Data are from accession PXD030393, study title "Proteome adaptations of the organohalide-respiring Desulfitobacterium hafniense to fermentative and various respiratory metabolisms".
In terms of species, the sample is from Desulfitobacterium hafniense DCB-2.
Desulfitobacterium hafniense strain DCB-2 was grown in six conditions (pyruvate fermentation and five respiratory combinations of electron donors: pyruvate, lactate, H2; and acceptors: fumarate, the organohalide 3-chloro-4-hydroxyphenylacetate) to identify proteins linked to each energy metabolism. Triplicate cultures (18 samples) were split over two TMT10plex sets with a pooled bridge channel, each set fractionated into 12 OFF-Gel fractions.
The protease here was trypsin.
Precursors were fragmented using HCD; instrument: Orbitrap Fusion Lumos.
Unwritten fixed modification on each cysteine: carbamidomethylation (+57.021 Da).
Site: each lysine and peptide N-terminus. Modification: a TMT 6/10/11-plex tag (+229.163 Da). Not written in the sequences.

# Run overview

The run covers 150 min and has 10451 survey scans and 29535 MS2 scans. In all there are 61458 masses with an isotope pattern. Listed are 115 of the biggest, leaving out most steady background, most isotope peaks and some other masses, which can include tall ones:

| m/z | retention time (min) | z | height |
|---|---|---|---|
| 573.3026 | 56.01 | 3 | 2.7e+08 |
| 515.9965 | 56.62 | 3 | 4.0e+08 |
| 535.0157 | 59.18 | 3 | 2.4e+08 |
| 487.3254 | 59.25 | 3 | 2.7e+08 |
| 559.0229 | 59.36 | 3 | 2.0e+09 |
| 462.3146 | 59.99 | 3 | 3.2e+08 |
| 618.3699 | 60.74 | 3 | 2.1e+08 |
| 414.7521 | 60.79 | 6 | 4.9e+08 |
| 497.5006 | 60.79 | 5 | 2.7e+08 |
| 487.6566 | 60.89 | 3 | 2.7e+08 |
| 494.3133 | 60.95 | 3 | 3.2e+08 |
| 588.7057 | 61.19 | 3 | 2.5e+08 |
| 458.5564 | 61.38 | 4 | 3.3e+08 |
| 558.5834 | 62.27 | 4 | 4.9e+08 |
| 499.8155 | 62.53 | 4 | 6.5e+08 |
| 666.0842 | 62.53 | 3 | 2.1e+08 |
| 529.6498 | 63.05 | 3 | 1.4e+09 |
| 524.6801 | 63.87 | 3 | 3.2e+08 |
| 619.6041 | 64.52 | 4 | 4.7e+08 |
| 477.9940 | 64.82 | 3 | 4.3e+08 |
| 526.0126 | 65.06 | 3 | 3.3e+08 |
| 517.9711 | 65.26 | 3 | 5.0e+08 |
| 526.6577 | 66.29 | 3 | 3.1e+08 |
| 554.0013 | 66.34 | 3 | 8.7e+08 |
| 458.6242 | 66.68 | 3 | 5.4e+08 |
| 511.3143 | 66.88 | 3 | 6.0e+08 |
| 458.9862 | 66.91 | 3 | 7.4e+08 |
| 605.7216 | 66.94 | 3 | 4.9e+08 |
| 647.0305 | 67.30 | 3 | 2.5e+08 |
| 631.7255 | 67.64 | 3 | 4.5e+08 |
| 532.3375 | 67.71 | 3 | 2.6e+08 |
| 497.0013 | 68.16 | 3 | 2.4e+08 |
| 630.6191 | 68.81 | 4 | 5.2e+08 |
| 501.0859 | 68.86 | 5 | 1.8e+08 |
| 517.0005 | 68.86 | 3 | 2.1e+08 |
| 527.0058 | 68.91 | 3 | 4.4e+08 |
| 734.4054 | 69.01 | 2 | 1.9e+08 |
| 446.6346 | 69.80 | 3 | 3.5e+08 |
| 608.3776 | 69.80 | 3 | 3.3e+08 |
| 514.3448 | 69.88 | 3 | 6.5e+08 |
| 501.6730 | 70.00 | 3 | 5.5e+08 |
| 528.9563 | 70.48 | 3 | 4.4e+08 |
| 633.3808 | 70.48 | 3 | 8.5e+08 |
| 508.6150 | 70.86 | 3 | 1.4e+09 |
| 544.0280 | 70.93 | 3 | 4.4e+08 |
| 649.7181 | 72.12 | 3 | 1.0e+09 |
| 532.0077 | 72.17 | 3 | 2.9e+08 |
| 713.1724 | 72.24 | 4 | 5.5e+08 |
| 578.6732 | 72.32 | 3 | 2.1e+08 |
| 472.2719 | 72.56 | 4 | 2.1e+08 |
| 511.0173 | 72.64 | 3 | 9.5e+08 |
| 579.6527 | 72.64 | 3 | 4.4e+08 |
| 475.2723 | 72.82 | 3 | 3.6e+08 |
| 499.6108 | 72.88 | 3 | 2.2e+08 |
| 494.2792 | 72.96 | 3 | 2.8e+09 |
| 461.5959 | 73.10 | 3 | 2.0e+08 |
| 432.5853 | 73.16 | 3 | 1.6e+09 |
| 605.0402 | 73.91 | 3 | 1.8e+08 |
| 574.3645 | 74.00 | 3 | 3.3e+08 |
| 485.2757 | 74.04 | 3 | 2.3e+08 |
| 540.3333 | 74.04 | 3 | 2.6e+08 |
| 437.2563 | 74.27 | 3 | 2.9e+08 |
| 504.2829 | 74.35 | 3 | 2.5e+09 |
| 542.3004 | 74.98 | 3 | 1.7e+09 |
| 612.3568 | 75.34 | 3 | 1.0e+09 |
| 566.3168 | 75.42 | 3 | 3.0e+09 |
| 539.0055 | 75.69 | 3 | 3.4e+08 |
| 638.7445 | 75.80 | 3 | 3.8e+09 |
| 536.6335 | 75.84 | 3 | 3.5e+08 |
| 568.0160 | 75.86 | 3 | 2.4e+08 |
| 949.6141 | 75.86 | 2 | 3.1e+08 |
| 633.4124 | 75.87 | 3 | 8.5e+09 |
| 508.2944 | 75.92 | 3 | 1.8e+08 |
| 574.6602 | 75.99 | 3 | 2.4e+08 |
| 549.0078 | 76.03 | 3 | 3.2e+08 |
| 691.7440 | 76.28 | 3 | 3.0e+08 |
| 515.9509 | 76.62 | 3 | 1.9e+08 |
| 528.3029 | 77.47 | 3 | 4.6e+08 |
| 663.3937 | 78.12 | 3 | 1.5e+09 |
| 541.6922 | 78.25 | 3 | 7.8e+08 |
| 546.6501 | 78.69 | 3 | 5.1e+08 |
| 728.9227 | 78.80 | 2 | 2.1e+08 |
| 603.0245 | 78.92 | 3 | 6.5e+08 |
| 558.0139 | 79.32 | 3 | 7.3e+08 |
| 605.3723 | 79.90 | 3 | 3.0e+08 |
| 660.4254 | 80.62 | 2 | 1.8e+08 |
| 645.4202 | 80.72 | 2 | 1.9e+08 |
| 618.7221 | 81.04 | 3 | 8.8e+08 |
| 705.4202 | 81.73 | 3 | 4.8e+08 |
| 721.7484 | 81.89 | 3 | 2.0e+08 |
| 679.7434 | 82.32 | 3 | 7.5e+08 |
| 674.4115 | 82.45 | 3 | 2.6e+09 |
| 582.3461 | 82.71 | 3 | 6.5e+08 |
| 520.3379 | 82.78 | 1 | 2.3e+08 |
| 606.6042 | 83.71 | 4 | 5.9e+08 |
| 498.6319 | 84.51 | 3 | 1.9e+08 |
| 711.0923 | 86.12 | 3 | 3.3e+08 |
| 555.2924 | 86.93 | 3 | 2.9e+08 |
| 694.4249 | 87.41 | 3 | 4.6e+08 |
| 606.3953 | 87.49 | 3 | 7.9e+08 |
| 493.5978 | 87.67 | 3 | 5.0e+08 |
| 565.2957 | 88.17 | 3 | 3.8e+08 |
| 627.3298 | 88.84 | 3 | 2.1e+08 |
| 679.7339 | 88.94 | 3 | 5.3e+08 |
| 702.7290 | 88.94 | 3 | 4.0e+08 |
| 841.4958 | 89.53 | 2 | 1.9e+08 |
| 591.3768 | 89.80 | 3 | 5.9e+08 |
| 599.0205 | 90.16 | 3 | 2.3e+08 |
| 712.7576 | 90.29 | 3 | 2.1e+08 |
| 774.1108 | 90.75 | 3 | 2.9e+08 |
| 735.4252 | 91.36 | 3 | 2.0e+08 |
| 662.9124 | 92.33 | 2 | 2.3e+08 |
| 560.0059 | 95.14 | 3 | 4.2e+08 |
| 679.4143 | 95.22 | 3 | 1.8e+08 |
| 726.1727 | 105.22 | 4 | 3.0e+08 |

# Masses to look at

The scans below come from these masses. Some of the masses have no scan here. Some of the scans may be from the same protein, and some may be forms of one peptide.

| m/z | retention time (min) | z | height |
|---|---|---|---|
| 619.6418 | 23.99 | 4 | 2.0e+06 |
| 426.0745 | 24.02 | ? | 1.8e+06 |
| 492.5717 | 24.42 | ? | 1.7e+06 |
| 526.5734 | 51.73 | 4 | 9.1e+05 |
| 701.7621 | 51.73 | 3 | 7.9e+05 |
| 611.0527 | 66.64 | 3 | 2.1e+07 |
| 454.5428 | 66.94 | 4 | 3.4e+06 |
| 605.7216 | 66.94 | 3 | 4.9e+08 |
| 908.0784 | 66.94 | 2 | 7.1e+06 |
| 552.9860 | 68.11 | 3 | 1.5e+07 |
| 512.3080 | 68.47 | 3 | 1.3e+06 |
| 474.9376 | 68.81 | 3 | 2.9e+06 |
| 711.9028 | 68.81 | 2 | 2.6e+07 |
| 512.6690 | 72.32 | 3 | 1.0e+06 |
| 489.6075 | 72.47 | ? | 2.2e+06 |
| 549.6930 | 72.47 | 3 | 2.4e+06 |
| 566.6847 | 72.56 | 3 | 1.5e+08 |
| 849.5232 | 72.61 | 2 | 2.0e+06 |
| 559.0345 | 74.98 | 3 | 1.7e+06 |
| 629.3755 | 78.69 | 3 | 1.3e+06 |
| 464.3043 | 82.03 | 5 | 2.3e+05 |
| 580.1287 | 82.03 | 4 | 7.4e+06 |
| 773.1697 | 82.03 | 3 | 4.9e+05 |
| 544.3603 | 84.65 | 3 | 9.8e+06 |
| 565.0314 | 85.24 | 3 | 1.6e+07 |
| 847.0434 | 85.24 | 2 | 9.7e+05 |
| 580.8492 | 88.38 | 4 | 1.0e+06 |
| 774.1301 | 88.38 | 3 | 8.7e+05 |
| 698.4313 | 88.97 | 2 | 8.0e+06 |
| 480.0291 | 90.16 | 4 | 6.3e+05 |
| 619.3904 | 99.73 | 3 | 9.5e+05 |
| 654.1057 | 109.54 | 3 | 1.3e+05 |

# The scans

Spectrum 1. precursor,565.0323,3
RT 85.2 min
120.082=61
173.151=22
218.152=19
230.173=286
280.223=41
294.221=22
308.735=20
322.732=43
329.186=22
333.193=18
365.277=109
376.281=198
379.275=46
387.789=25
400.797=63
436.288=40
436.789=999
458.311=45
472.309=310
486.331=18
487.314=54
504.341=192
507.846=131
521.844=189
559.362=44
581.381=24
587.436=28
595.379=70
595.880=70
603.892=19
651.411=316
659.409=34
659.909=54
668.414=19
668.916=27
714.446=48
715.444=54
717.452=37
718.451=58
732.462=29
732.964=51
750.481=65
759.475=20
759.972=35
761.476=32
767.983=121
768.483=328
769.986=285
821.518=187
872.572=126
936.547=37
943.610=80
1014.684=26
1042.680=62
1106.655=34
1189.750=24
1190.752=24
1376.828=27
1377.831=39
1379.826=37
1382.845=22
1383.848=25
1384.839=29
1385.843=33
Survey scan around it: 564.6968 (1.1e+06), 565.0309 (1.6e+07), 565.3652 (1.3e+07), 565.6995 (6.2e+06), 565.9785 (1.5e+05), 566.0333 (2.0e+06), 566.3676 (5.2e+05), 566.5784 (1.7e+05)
Matches:
  KGLDAVFQK	very high, 99%
From: Protein-export membrane protein SecG (Dhaf_4714, B8FXV8)
Peak annotations:
120.082	imm F
230.173	intact tag
294.221	b1^2
322.732	b2^2
376.281	y1
379.275	b3^2
436.789	b4^2
472.309	b5^2
486.331	y2-18
487.314	y2-17
504.341	y2
521.844	b6^2
559.362	precursor-17^3
587.436	b1
595.379	b7^2
595.880	b7^2 isotope
651.411	y3
659.409	b8^2
659.909	b8^2 isotope
750.481	y4
821.518	y5
872.572	b4
936.547	y6
943.610	b5
1014.684	a6
1042.680	b6
1106.655	y8
1189.750	b7
1190.752	b7 isotope

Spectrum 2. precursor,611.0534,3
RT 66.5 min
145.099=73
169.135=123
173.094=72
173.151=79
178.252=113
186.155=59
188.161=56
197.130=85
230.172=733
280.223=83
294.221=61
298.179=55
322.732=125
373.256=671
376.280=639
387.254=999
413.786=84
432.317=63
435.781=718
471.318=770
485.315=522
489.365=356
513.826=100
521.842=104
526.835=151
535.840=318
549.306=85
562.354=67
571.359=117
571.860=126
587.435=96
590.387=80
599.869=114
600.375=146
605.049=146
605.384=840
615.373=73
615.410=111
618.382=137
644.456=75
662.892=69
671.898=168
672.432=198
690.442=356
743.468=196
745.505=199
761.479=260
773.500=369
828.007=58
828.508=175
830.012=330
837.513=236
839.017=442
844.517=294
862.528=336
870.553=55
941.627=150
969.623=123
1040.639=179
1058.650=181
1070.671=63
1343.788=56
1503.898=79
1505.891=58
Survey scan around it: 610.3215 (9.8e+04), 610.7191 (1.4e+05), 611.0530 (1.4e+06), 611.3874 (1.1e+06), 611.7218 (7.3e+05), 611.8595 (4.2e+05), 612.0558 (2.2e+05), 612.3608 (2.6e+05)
Matches: no peptide assigned

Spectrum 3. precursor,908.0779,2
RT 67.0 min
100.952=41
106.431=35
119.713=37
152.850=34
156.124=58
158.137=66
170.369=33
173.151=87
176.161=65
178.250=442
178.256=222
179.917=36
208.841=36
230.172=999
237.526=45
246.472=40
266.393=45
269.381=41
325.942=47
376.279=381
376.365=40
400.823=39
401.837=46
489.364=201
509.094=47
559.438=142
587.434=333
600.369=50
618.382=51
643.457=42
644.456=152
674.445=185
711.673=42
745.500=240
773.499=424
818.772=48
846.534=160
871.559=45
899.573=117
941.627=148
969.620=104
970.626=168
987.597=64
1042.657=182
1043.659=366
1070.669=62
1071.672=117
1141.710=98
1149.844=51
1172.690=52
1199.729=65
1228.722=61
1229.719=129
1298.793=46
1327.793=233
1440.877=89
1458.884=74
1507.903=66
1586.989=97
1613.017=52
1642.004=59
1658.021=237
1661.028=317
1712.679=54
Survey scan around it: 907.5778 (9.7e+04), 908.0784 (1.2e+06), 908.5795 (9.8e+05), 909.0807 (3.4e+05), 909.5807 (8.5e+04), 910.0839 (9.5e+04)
Matches:
  KGEPVTAGQLK	very high, 99%
From: Formate--tetrahydrofolate ligase 2 (fhs2, Q24ZZ8)
Peak annotations:
230.172	intact tag
376.279	y1
489.364	y2
559.438	a1
587.434	b1
644.456	b2
674.445	y4
745.500	a3
773.499	b3
846.534	y6
941.627	a5
969.620	b5
1042.657	y8
1070.669	b6
1141.710	b7
1228.722	y10

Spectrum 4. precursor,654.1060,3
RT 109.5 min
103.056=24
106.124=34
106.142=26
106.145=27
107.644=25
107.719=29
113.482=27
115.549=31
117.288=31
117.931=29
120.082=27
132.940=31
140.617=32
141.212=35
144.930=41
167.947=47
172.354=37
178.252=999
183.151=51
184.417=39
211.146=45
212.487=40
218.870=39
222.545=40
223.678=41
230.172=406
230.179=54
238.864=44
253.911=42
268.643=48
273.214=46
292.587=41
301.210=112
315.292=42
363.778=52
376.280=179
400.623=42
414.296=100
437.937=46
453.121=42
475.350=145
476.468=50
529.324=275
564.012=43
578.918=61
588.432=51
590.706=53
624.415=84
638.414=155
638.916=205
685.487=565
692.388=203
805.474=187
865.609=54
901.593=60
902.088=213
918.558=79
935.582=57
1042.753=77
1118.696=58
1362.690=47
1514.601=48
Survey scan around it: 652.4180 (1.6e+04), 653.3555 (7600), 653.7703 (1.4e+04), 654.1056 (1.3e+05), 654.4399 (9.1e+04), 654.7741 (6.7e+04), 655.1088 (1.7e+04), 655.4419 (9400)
Matches:
  ALDYILKPIVK	very high, 99%
From: Stage 0 sporulation protein A homolog (Dhaf_4304, B8FUN9)
Peak annotations:
230.172	intact tag
273.214	a1
301.210	b1
376.280	y1
414.296	b2
475.350	y2
529.324	b3
588.432	y3
638.414	b7^2
638.916	b7^2 isotope
685.487	y4
692.388	b4
805.474	b5
918.558	b6
1042.753	y5

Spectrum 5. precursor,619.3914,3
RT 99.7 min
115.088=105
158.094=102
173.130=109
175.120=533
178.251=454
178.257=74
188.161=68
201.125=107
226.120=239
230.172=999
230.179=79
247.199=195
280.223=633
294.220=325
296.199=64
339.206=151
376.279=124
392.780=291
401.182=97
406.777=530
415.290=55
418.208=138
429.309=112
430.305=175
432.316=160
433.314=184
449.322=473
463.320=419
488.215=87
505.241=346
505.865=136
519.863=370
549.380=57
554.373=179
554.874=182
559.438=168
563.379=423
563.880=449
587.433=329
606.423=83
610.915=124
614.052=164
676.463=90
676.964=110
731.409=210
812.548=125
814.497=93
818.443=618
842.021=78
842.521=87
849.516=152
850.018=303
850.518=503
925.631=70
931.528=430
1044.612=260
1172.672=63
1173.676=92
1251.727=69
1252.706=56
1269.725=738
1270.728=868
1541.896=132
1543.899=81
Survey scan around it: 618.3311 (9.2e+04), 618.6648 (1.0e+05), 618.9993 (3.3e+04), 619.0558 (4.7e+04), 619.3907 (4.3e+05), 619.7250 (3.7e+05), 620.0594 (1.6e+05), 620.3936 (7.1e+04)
Matches:
  KPQLLSLLSGGER	very high, 99%
From: Chromosome partition protein Smc (smc, Q24U48)
Peak annotations:
158.094	y1-17
173.130	int. LS-28
175.120	y1
201.125	int. LS
226.120	int. PQ
230.172	intact tag
294.220	b1^2
339.206	int. PQL
401.182	y4-17
406.777	b3^2
418.208	y4
463.320	b4^2
488.215	y5-17
505.241	y5
519.863	b5^2
554.373	b6-18^2
554.874	b6-18^2 isotope
559.438	a1
563.379	b6^2
563.880	b6^2 isotope
587.433	b1
610.915	b7-18^2
676.463	b8^2
676.964	b8^2 isotope
731.409	y7
812.548	b3
818.443	y8
925.631	b4
931.528	y9
1044.612	y10
1172.672	y11
1251.727	y12-18
1252.706	y12-17
1269.725	y12
1270.728	y12 isotope

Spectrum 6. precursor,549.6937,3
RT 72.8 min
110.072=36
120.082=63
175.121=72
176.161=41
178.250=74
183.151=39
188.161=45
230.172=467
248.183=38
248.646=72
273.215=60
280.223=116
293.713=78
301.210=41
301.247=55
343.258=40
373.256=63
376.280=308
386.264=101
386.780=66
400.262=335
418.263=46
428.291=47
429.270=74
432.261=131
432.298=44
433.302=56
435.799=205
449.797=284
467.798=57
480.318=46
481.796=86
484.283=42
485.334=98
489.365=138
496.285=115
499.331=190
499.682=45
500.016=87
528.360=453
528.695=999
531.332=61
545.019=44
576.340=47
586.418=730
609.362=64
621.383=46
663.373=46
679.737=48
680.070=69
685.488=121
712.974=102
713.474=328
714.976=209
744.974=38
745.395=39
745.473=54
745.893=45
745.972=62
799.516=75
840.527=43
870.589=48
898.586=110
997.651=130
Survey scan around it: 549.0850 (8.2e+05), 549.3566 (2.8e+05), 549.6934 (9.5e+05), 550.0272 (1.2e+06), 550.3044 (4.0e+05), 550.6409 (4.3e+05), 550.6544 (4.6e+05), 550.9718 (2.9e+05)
Matches:
  KM[Oxidation]EVVPLK	very high, 98%
From: Cys-tRNA(Pro)/Cys-tRNA(Cys) deacylase (Dhaf_4879, B8G0D7)
Peak annotations:
230.172	intact tag
293.713	y3^2
376.280	y1
432.261	b3^2
481.796	b4^2
489.365	y2
528.360	precursor-64^3
531.332	b5^2
586.418	y3
685.488	y4
799.516	b3-64
898.586	b4-64
997.651	b5-64

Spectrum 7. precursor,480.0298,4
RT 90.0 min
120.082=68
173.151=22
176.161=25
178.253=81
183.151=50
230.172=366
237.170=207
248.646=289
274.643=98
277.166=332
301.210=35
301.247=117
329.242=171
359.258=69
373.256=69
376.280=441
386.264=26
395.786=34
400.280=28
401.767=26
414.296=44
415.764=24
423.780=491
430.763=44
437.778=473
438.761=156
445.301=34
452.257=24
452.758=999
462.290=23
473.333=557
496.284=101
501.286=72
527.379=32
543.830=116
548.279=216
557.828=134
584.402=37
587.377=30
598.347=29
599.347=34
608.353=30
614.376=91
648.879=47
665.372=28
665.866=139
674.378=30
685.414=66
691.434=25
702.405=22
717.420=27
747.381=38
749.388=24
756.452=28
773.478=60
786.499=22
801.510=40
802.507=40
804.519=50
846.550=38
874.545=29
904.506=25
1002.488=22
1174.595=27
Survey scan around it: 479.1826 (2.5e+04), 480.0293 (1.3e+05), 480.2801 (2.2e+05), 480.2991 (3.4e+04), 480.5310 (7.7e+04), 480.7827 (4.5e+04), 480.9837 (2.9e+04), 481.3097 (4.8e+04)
Matches: none found

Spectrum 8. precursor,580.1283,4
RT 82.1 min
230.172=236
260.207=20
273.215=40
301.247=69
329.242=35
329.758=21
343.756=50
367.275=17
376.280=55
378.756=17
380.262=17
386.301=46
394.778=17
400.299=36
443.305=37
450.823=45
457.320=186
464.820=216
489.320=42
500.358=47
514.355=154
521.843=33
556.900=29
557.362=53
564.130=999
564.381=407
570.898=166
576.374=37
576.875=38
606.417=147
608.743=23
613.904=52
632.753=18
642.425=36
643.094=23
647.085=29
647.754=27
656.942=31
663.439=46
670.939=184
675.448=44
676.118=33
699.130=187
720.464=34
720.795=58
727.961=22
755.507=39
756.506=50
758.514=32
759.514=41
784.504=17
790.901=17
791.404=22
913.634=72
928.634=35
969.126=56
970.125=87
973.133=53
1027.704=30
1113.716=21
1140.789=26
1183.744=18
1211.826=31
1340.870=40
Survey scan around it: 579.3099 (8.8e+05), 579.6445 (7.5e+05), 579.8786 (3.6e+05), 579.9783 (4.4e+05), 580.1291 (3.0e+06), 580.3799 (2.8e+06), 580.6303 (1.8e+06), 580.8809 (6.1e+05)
Matches:
  VKIEVLAEPM[Oxidation]KK	very high, 99%
From: RNA-binding protein KhpB (khpB, B8G0L4)
Peak annotations:
230.172	intact tag
301.247	a1
329.242	b1
343.756	b2^2
367.275	y2^2
376.280	y1
400.299	b3^2
457.320	y4-64^2
464.820	b4^2
489.320	y4^2
514.355	b5^2
564.130	precursor-64^4
564.381	precursor-64^4 isotope
570.898	b6^2
606.417	b7^2
670.939	b8^2
913.634	y4-64
928.634	b4
1027.704	b5
1113.716	y6-64
1140.789	b6
1211.826	b7
1340.870	b8

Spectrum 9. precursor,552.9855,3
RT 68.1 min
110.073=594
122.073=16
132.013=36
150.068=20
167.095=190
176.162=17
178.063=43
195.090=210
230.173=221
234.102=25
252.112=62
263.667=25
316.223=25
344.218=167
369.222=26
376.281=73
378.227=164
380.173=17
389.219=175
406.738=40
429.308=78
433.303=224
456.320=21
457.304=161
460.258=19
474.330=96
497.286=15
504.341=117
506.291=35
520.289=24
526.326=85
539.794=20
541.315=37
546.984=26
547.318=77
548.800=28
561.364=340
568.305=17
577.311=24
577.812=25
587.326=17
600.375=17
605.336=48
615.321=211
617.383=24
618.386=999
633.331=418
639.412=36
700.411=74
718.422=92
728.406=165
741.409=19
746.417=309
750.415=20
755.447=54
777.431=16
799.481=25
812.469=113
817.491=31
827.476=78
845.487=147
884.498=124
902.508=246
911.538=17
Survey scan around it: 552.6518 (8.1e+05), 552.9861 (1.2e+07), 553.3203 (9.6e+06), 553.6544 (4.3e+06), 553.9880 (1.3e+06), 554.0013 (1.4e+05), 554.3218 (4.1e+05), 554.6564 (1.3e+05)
Matches: not identified

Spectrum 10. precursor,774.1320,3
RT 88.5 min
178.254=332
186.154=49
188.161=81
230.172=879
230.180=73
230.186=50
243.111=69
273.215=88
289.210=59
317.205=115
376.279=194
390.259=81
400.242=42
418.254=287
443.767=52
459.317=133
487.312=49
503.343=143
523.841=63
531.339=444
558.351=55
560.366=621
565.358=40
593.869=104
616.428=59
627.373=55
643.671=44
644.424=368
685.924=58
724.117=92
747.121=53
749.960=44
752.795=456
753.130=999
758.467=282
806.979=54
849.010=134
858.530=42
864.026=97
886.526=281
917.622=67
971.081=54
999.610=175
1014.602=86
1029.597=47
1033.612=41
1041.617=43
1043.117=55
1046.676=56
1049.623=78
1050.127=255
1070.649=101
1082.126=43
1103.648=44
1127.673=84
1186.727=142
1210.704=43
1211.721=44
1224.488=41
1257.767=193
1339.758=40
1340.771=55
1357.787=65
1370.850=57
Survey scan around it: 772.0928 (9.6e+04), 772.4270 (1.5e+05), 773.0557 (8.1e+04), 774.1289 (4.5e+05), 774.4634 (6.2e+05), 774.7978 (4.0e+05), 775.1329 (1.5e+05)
Matches:
  STLLNQLAGM[Oxidation]EKPSK	very high, 99%
From: ABC transporter related (Dhaf_0492, B8FU10)
Peak annotations:
230.172	intact tag
289.210	a1
317.205	b1
376.279	y1
390.259	a2
400.242	b2-18
418.254	b2
459.317	y4^2
503.343	a3
523.841	y5^2
531.339	b3
560.366	y3
616.428	a4
644.424	b4
752.795	precursor-64^3
753.130	precursor-64^3 isotope
758.467	b5
858.530	a6
886.526	b6
917.622	y4
999.610	b7
1046.676	y5
1070.649	b8
1127.673	b9
1186.727	y7-64
1210.704	b10-64
1257.767	y8-64
1339.758	b11-64
1340.771	b11-64 isotope
1370.850	y9-64

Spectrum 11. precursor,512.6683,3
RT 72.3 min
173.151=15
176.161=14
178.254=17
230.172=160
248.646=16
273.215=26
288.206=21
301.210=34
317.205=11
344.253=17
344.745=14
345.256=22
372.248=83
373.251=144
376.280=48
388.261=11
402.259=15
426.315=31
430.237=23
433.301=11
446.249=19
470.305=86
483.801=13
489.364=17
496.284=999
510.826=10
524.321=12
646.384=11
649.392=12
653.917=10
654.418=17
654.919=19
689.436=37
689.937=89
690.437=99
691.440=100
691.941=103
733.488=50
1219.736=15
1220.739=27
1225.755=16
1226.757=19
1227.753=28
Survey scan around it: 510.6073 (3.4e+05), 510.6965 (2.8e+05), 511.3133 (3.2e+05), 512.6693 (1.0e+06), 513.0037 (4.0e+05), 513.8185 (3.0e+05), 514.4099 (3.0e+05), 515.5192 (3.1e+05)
Matches:
  SEKPFIK	high, 85%
  another sequence or form	very low, 15%
From: HTH-type transcriptional regulatory protein TyrR (Dhaf_4639, B8FXN8)
Peak annotations:
230.172	intact tag
317.205	b1
376.280	y1
402.259	b3^2
446.249	b2
489.364	y2
524.321	b5^2
733.488	y4

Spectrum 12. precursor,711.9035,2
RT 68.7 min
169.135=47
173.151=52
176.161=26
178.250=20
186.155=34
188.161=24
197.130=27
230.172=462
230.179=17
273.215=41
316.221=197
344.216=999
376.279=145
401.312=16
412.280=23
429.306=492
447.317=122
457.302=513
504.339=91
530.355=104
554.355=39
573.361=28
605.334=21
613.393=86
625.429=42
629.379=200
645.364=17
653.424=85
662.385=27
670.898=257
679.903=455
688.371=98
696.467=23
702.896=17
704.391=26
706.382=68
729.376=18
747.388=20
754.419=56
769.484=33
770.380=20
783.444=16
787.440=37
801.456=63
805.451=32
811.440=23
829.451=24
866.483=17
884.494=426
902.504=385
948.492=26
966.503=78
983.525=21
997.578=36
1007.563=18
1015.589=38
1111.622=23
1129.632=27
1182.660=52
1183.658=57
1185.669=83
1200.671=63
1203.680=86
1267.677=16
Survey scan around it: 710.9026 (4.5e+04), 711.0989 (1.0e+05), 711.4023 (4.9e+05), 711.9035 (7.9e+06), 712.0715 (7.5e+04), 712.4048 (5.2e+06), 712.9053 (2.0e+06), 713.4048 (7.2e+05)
Matches:
  NIPVCM[Dioxidation]AK	high, 90%
From: Formate--tetrahydrofolate ligase 2 (fhs2, Q24ZZ8)
Peak annotations:
169.135	int. PV-28
197.130	int. PV
230.172	intact tag
316.221	a1
344.216	b1
376.279	y1
429.306	a2
447.317	y2
457.302	b2
554.355	b3
625.429	a4
653.424	b4
702.896	precursor-18^2
770.380	y4
966.503	y6

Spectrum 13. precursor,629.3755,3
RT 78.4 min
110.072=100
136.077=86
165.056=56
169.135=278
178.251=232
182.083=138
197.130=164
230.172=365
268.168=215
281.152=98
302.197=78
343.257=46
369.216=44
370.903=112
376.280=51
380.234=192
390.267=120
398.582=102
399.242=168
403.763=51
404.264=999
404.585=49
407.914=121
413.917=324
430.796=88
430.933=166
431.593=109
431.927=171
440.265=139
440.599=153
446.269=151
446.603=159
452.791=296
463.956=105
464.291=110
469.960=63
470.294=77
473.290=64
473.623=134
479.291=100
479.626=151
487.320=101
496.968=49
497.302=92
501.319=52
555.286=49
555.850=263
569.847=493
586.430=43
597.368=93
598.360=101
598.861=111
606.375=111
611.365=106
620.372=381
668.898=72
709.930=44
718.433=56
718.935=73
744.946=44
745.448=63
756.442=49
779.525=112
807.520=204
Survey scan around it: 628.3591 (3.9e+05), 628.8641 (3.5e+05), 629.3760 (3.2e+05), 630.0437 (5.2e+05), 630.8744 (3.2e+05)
Matches:
  KGYPPHTPVAVVY	very high, 99%
From: Precorrin-4 C11-methyltransferase (Dhaf_1298, B8G236)
Peak annotations:
110.072	imm H
136.077	imm Y
182.083	y1
230.172	intact tag
268.168	int. PVA
281.152	y2
369.216	int. TPVA
404.264	b3^2
452.791	b4^2
501.319	b5^2
569.847	b6^2
611.365	b7-18^2
620.372	b7^2
668.898	b8^2
718.433	b9^2
718.935	b9^2 isotope
744.946	b10-18^2
745.448	b10-18^2 isotope
779.525	a3
807.520	b3

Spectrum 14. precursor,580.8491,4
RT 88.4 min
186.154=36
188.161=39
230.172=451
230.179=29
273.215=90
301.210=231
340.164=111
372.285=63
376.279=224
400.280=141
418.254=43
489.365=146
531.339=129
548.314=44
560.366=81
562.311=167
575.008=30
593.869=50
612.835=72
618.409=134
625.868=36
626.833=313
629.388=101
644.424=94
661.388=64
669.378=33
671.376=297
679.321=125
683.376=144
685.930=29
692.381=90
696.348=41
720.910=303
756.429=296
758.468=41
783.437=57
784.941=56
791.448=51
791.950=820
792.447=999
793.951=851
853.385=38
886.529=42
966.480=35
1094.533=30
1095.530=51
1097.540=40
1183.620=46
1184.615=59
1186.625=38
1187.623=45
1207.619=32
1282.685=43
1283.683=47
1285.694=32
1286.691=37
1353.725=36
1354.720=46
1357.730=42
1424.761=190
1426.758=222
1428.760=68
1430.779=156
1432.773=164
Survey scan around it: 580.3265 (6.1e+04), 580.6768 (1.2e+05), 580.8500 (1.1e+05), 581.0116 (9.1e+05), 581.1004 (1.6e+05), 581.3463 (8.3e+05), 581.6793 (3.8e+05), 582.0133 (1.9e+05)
Same neutral mass as scan 10, in a different charge state and at about the same time. Shared peaks include that scan's b2, b3, b4, b5, b6, y1 and y3.
Matches:
  STLLNQLAGM[Oxidation]EKPSK	high, 90%
From: ABC transporter related (Dhaf_0492, B8FU10)
Peak annotations:
230.172	intact tag
376.279	y1
418.254	b2
531.339	b3
560.366	y3
593.869	y7-64^2
625.868	y7^2
629.388	y8-64^2
644.424	b4
661.388	y8^2
758.468	b5
886.529	b6

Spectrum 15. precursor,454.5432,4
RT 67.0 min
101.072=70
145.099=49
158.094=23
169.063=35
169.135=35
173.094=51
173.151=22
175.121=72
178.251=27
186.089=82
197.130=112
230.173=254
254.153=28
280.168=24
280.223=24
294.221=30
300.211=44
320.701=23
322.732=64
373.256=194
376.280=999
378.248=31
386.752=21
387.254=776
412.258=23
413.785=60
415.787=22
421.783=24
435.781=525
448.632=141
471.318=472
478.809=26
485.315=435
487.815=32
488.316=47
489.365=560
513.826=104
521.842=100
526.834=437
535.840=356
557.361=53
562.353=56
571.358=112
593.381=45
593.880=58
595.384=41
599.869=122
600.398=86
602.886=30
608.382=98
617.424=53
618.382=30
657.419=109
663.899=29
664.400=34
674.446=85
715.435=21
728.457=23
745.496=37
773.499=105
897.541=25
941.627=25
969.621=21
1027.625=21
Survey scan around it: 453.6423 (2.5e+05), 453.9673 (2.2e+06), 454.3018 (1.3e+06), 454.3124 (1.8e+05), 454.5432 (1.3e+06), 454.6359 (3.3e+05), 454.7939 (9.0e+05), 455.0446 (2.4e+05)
The same neutral mass as scan 3, in a different charge state and at about the same time. Recurring here: scan 3's b3, b5, y1, y2 and y4.
Matches:
  KGEPVTAGQLK	very high, 99%
From: Formate--tetrahydrofolate ligase 2 (fhs2, Q24ZZ8)
Peak annotations:
101.072	imm Q
145.099	int. TA-28
158.094	int. GQ-28
169.135	int. PV-28
173.094	int. TA
186.089	int. GQ
197.130	int. PV
230.173	intact tag
294.221	b1^2
322.732	b2^2
376.280	y1
378.248	b3-18^2
387.254	b3^2
435.781	b4^2
485.315	b5^2
489.365	y2
526.834	b6-18^2
535.840	b6^2
562.353	b7-18^2
571.358	b7^2
599.869	b8^2
600.398	y3-17
617.424	y3
657.419	y4-17
663.899	b9^2
664.400	b9^2 isotope
674.446	y4
728.457	y5-17
773.499	b3
941.627	a5
969.621	b5

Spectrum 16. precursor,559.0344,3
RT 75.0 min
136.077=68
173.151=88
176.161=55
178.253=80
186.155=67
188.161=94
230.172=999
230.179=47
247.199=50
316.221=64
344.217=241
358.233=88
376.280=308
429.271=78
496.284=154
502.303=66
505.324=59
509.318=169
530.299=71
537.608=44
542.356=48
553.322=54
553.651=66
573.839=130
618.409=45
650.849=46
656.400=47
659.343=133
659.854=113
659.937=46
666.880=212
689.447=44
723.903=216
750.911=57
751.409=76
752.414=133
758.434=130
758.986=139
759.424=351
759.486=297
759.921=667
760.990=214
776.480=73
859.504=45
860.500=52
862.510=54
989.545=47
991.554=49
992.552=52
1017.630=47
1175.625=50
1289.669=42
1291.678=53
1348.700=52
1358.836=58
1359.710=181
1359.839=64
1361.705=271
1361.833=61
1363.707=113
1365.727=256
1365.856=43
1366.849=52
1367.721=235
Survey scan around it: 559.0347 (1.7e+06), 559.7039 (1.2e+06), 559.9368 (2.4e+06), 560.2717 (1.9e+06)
Matches:
  QALKSALEK	high, 90%
From: Elongation factor G (Dhaf_2972, B8FYS2)
Peak annotations:
230.172	intact tag
358.233	b1
376.280	y1
429.271	b2
505.324	y2
542.356	b3
618.409	y3
689.447	y4
776.480	y5

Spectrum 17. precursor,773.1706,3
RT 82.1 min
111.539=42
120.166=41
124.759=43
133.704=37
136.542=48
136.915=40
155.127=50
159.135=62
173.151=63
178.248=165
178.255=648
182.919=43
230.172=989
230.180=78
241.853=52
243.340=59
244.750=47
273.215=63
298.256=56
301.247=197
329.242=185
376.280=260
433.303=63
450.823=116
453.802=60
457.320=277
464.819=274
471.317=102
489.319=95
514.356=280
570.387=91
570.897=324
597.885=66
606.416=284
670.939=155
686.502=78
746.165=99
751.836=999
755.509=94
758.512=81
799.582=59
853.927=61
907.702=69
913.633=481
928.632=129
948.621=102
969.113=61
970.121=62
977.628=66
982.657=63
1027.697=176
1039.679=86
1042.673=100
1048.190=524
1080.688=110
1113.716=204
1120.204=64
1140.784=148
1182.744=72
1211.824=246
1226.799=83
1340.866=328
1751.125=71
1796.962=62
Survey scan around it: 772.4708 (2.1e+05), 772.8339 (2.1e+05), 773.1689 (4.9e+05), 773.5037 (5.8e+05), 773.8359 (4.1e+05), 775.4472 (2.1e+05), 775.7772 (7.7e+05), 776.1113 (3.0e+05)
Same neutral mass as scan 8, at another charge and at about the same time. Recurring here: that scan's b6, b6^2, b7, b7^2, b8, b8^2, y1 and y4^2.
Matches:
  VKIEVLAEPM[Oxidation]KK	very high, 99%
From: RNA-binding protein KhpB (khpB, B8G0L4)
Peak annotations:
230.172	intact tag
301.247	a1
329.242	b1
376.280	y1
457.320	y4-64^2
464.819	b4^2
489.319	y4^2
514.356	b5^2
570.897	b6^2
606.416	b7^2
670.939	b8^2
686.502	b2
751.836	precursor-64^3
799.582	b3
913.633	y4-64
928.632	b4
977.628	y4
1027.697	b5
1042.673	y5-64
1113.716	y6-64
1140.784	b6
1211.824	b7
1226.799	y7-64
1340.866	b8

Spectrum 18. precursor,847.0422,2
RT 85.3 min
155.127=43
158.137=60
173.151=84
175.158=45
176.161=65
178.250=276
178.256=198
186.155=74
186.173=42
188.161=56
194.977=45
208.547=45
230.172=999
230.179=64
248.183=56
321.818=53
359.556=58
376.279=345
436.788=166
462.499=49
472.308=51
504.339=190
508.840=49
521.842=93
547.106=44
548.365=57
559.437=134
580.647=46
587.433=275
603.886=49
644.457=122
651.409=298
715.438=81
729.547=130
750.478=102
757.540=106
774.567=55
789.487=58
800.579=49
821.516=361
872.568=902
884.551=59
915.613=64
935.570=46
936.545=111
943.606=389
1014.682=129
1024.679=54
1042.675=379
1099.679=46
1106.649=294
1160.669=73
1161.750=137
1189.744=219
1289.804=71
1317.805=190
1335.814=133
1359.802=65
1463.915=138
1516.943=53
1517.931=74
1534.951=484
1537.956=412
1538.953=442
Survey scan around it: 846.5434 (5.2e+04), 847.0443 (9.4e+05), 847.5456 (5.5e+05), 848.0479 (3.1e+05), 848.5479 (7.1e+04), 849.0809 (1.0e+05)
Same neutral mass as scan 1, in a different charge state and at about the same time. The peaks in common include scan 1's b7, y1, y2, y3, y4, y5, y6 and y8.
Matches:
  KGLDAVFQK	very high, 99%
From: Protein-export membrane protein SecG (Dhaf_4714, B8FXV8)
Peak annotations:
230.172	intact tag
376.279	y1
436.788	b4^2
472.308	b5^2
504.339	y2
521.842	b6^2
559.437	a1
587.433	b1
644.457	b2
651.409	y3
729.547	a3
750.478	y4
757.540	b3
821.516	y5
872.568	b4
915.613	a5
936.545	y6
943.606	b5
1014.682	a6
1042.675	b6
1106.649	y8
1161.750	a7
1189.744	b7
1289.804	a8
1317.805	b8

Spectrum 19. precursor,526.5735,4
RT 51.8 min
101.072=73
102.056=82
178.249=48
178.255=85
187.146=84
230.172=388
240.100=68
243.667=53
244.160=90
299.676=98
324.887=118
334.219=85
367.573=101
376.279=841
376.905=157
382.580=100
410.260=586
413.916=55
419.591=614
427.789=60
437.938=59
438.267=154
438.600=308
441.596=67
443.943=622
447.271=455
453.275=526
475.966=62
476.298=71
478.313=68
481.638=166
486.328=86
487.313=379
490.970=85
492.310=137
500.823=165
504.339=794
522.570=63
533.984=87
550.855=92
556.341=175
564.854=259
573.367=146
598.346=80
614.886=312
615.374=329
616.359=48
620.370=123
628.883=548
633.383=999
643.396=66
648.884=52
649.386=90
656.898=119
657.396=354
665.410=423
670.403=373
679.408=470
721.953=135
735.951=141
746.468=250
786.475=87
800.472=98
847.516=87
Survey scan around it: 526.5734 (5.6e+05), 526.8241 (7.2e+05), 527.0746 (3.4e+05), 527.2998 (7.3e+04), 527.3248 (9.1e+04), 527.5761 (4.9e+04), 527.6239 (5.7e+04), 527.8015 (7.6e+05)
Matches:
  KRQEQQTLEQK	very high, 99%
From: Chromosome partition protein Smc (smc, Q24U48)
Peak annotations:
101.072	imm Q
102.056	imm E
230.172	intact tag
244.160	y2-17^2
334.219	b4^3
376.279	y1
376.905	b5^3
419.591	b6^3
427.789	b3-17^2
453.275	b7^3
486.328	y2-18
487.313	y2-17
490.970	b8^3
492.310	b4-17^2
500.823	b4^2
504.339	y2
533.984	b9^3
556.341	b5-17^2
564.854	b5^2
615.374	y3-18
616.359	y3-17
620.370	b6-17^2
628.883	b6^2
633.383	y3
670.403	b7-18^2
679.408	b7^2
735.951	b8^2
746.468	y4
800.472	b9^2
847.516	y5

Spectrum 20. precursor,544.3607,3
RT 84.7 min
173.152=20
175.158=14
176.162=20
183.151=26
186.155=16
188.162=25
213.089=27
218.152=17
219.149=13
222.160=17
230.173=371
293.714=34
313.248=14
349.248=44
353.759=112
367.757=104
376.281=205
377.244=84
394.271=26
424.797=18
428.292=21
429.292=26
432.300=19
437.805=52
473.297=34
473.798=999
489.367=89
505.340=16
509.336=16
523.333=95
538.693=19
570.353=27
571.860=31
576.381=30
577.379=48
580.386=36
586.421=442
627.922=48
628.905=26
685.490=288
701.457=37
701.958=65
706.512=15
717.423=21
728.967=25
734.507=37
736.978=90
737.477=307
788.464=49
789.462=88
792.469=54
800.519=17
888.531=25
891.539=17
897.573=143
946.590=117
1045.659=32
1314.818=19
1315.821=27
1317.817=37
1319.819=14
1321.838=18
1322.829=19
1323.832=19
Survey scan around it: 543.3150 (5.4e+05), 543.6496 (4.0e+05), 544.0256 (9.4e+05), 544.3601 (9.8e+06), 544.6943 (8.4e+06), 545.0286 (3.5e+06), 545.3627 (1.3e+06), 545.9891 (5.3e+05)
Relative to scan 6, the neutral mass is about 16.00 Da lighter. The peaks in common include that scan's y1, y2, y3, y3^2 and y4. Moved by the same mass, divided by the ion's charge: that scan's b4^2 to 473.798, b5^2 to 523.333.
Matches:
  KMEVVPLK	high, 85%
  another sequence or form	very low, 15%
From: Cys-tRNA(Pro)/Cys-tRNA(Cys) deacylase (Dhaf_4879, B8G0D7)
Peak annotations:
230.173	intact tag
293.714	y3^2
376.281	y1
473.798	b4^2
489.367	y2
523.333	b5^2
571.860	b6^2
586.421	y3
685.490	y4
701.457	b2-17
946.590	b4
1045.659	b5

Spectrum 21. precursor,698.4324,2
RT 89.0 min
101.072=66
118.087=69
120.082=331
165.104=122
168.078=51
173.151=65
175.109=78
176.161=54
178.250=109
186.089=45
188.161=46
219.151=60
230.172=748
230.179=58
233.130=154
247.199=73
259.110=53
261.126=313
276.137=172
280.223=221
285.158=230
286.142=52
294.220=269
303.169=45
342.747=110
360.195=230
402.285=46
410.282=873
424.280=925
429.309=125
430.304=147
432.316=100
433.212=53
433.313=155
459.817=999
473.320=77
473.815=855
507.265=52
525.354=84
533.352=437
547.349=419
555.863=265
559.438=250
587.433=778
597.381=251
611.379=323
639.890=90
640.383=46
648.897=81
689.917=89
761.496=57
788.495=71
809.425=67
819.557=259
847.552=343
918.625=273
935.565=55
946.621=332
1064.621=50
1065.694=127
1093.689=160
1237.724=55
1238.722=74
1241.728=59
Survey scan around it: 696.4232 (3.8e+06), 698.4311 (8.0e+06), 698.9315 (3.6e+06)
Matches:
  KPYVFQGV	very high, 99%
From: Guanylate kinase (gmk, Q24TX4)
Peak annotations:
101.072	imm Q
118.087	y1
120.082	imm F
175.109	y2
230.172	intact tag
285.158	y3-18
286.142	y3-17
303.169	y3
360.195	int. PYV
433.212	y4-17
473.815	b4^2
507.265	int. PYVF
547.349	b5^2
559.438	a1
587.433	b1
611.379	b6^2
639.890	b7^2
689.917	precursor-17^2
809.425	y7
819.557	a3
847.552	b3
918.625	a4
946.621	b4
1065.694	a5
1093.689	b5

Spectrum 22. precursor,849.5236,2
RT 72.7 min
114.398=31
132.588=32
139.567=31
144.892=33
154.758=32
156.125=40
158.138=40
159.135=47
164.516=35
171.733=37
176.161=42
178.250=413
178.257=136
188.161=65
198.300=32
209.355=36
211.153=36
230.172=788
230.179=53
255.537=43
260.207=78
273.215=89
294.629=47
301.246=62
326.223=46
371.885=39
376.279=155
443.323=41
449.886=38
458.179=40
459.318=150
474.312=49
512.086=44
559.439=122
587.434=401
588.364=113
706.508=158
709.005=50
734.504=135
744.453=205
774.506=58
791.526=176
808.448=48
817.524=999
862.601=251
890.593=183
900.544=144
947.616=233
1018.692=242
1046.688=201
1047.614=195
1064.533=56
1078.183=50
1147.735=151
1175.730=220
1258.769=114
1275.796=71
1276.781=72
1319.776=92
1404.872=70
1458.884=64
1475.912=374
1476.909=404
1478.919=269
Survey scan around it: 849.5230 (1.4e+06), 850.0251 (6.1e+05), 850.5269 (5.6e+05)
Matches:
  KFGVGVEM[Oxidation]K	very high, 99%
From: Elongation factor G (Dhaf_2972, B8FYS2)
Peak annotations:
230.172	intact tag
376.279	y1
459.318	y2-64
474.312	b5^2
559.439	a1
587.434	b1
588.364	b7^2
706.508	a2
734.504	b2
744.453	y5-64
774.506	b3-17
791.526	b3
808.448	y5
817.524	precursor-64^2
862.601	a4
890.593	b4
900.544	y7-64
947.616	b5
1018.692	a6
1046.688	b6
1047.614	y8-64
1147.735	a7
1175.730	b7
1258.769	b8-64

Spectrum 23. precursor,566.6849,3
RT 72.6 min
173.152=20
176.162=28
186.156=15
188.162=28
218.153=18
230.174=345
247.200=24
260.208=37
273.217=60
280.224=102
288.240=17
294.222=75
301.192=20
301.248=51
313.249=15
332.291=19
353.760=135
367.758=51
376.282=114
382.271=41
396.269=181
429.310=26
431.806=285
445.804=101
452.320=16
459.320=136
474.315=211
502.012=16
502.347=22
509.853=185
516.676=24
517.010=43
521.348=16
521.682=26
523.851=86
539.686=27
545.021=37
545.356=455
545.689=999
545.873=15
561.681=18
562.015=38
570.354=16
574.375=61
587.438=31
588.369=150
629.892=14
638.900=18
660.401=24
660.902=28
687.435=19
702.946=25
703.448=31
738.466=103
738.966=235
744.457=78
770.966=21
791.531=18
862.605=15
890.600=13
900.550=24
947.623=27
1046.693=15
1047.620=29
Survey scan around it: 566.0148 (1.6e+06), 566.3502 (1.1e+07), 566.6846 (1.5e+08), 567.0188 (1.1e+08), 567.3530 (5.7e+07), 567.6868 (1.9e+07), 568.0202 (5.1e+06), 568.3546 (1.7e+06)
Same neutral mass as scan 22, in a different charge state and at about the same time. The peaks in common include scan 22's b1, b3, b4, b5, b5^2, b6, b7^2 and y1.
Matches:
  KFGVGVEM[Oxidation]K	very high, 99%
From: Elongation factor G (Dhaf_2972, B8FYS2)
Peak annotations:
230.174	intact tag
294.222	b1^2
367.758	b2^2
376.282	y1
396.269	b3^2
445.804	b4^2
459.320	y2-64
474.315	b5^2
523.851	b6^2
545.356	precursor-64^3
587.438	b1
588.369	b7^2
687.435	y4-64
744.457	y5-64
791.531	b3
862.605	a4
890.600	b4
900.550	y7-64
947.623	b5
1046.693	b6
1047.620	y8-64

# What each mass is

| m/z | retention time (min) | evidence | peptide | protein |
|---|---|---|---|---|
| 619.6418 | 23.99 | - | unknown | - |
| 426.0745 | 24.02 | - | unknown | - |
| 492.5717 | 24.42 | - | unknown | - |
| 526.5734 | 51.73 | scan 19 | KRQEQQTLEQK | smc |
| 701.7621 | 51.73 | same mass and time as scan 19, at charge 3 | KRQEQQTLEQK | smc |
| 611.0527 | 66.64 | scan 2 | unknown | - |
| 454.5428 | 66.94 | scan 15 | KGEPVTAGQLK | fhs2 |
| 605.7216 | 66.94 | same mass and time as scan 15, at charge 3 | KGEPVTAGQLK | fhs2 |
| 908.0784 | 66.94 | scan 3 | KGEPVTAGQLK | fhs2 |
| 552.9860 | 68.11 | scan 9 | unknown | - |
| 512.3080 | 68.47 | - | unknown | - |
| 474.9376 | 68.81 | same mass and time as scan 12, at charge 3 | NIPVCM[Dioxidation]AK | fhs2 |
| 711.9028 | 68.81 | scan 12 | NIPVCM[Dioxidation]AK | fhs2 |
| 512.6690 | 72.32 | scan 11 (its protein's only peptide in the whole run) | SEKPFIK | HTH-type transcriptional regulatory protein TyrR (B8FXN8) (rests on one peptide) |
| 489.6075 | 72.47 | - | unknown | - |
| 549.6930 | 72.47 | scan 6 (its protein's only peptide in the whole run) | KM[Oxidation]EVVPLK | Cys-tRNA(Pro)/Cys-tRNA(Cys) deacylase (B8G0D7) (rests on one peptide) |
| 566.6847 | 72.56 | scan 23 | KFGVGVEM[Oxidation]K | Elongation factor G (B8FYS2) |
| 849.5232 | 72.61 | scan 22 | KFGVGVEM[Oxidation]K | Elongation factor G (B8FYS2) |
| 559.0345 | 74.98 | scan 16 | QALKSALEK | Elongation factor G (B8FYS2) |
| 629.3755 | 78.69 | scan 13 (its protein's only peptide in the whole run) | KGYPPHTPVAVVY | Precorrin-4 C11-methyltransferase (B8G236) (rests on one peptide) |
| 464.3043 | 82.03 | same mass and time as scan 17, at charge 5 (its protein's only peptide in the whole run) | VKIEVLAEPM[Oxidation]KK | khpB (rests on one peptide) |
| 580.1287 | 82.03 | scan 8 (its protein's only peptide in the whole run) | VKIEVLAEPM[Oxidation]KK | khpB (rests on one peptide) |
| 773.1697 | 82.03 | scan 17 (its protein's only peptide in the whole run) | VKIEVLAEPM[Oxidation]KK | khpB (rests on one peptide) |
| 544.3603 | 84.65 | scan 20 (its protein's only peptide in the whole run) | KMEVVPLK | Cys-tRNA(Pro)/Cys-tRNA(Cys) deacylase (B8G0D7) (rests on one peptide) |
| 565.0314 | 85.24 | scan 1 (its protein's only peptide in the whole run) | KGLDAVFQK | Protein-export membrane protein SecG (B8FXV8) (rests on one peptide) |
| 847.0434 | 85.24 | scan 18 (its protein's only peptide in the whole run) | KGLDAVFQK | Protein-export membrane protein SecG (B8FXV8) (rests on one peptide) |
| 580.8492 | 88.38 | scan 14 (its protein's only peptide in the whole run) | STLLNQLAGM[Oxidation]EKPSK | ABC transporter related (B8FU10) (rests on one peptide) |
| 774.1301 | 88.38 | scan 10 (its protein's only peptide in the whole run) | STLLNQLAGM[Oxidation]EKPSK | ABC transporter related (B8FU10) (rests on one peptide) |
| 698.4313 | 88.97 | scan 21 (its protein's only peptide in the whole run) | KPYVFQGV | gmk (rests on one peptide) |
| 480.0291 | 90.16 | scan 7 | unknown | - |
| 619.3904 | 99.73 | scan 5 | KPQLLSLLSGGER | smc |
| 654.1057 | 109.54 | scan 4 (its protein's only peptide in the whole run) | ALDYILKPIVK | Stage 0 sporulation protein A homolog (B8FUN9) (rests on one peptide) |

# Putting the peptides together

- Scans 3, 12 and 15: 2 peptides of Formate--tetrahydrofolate ligase 2 (fhs2, Q24ZZ8). These scans cover residues 231-241 and 483-490 of its 558 residues.
- Scans 5 and 19: 2 peptides of Chromosome partition protein Smc (smc, Q24U48). These scans cover residues 924-934 and 1092-1104 of its 1198 residues.
- Scans 16, 22 and 23: 2 peptides of Elongation factor G (Dhaf_2972, B8FYS2). These scans cover residues 242-250 and 446-454 of its 673 residues.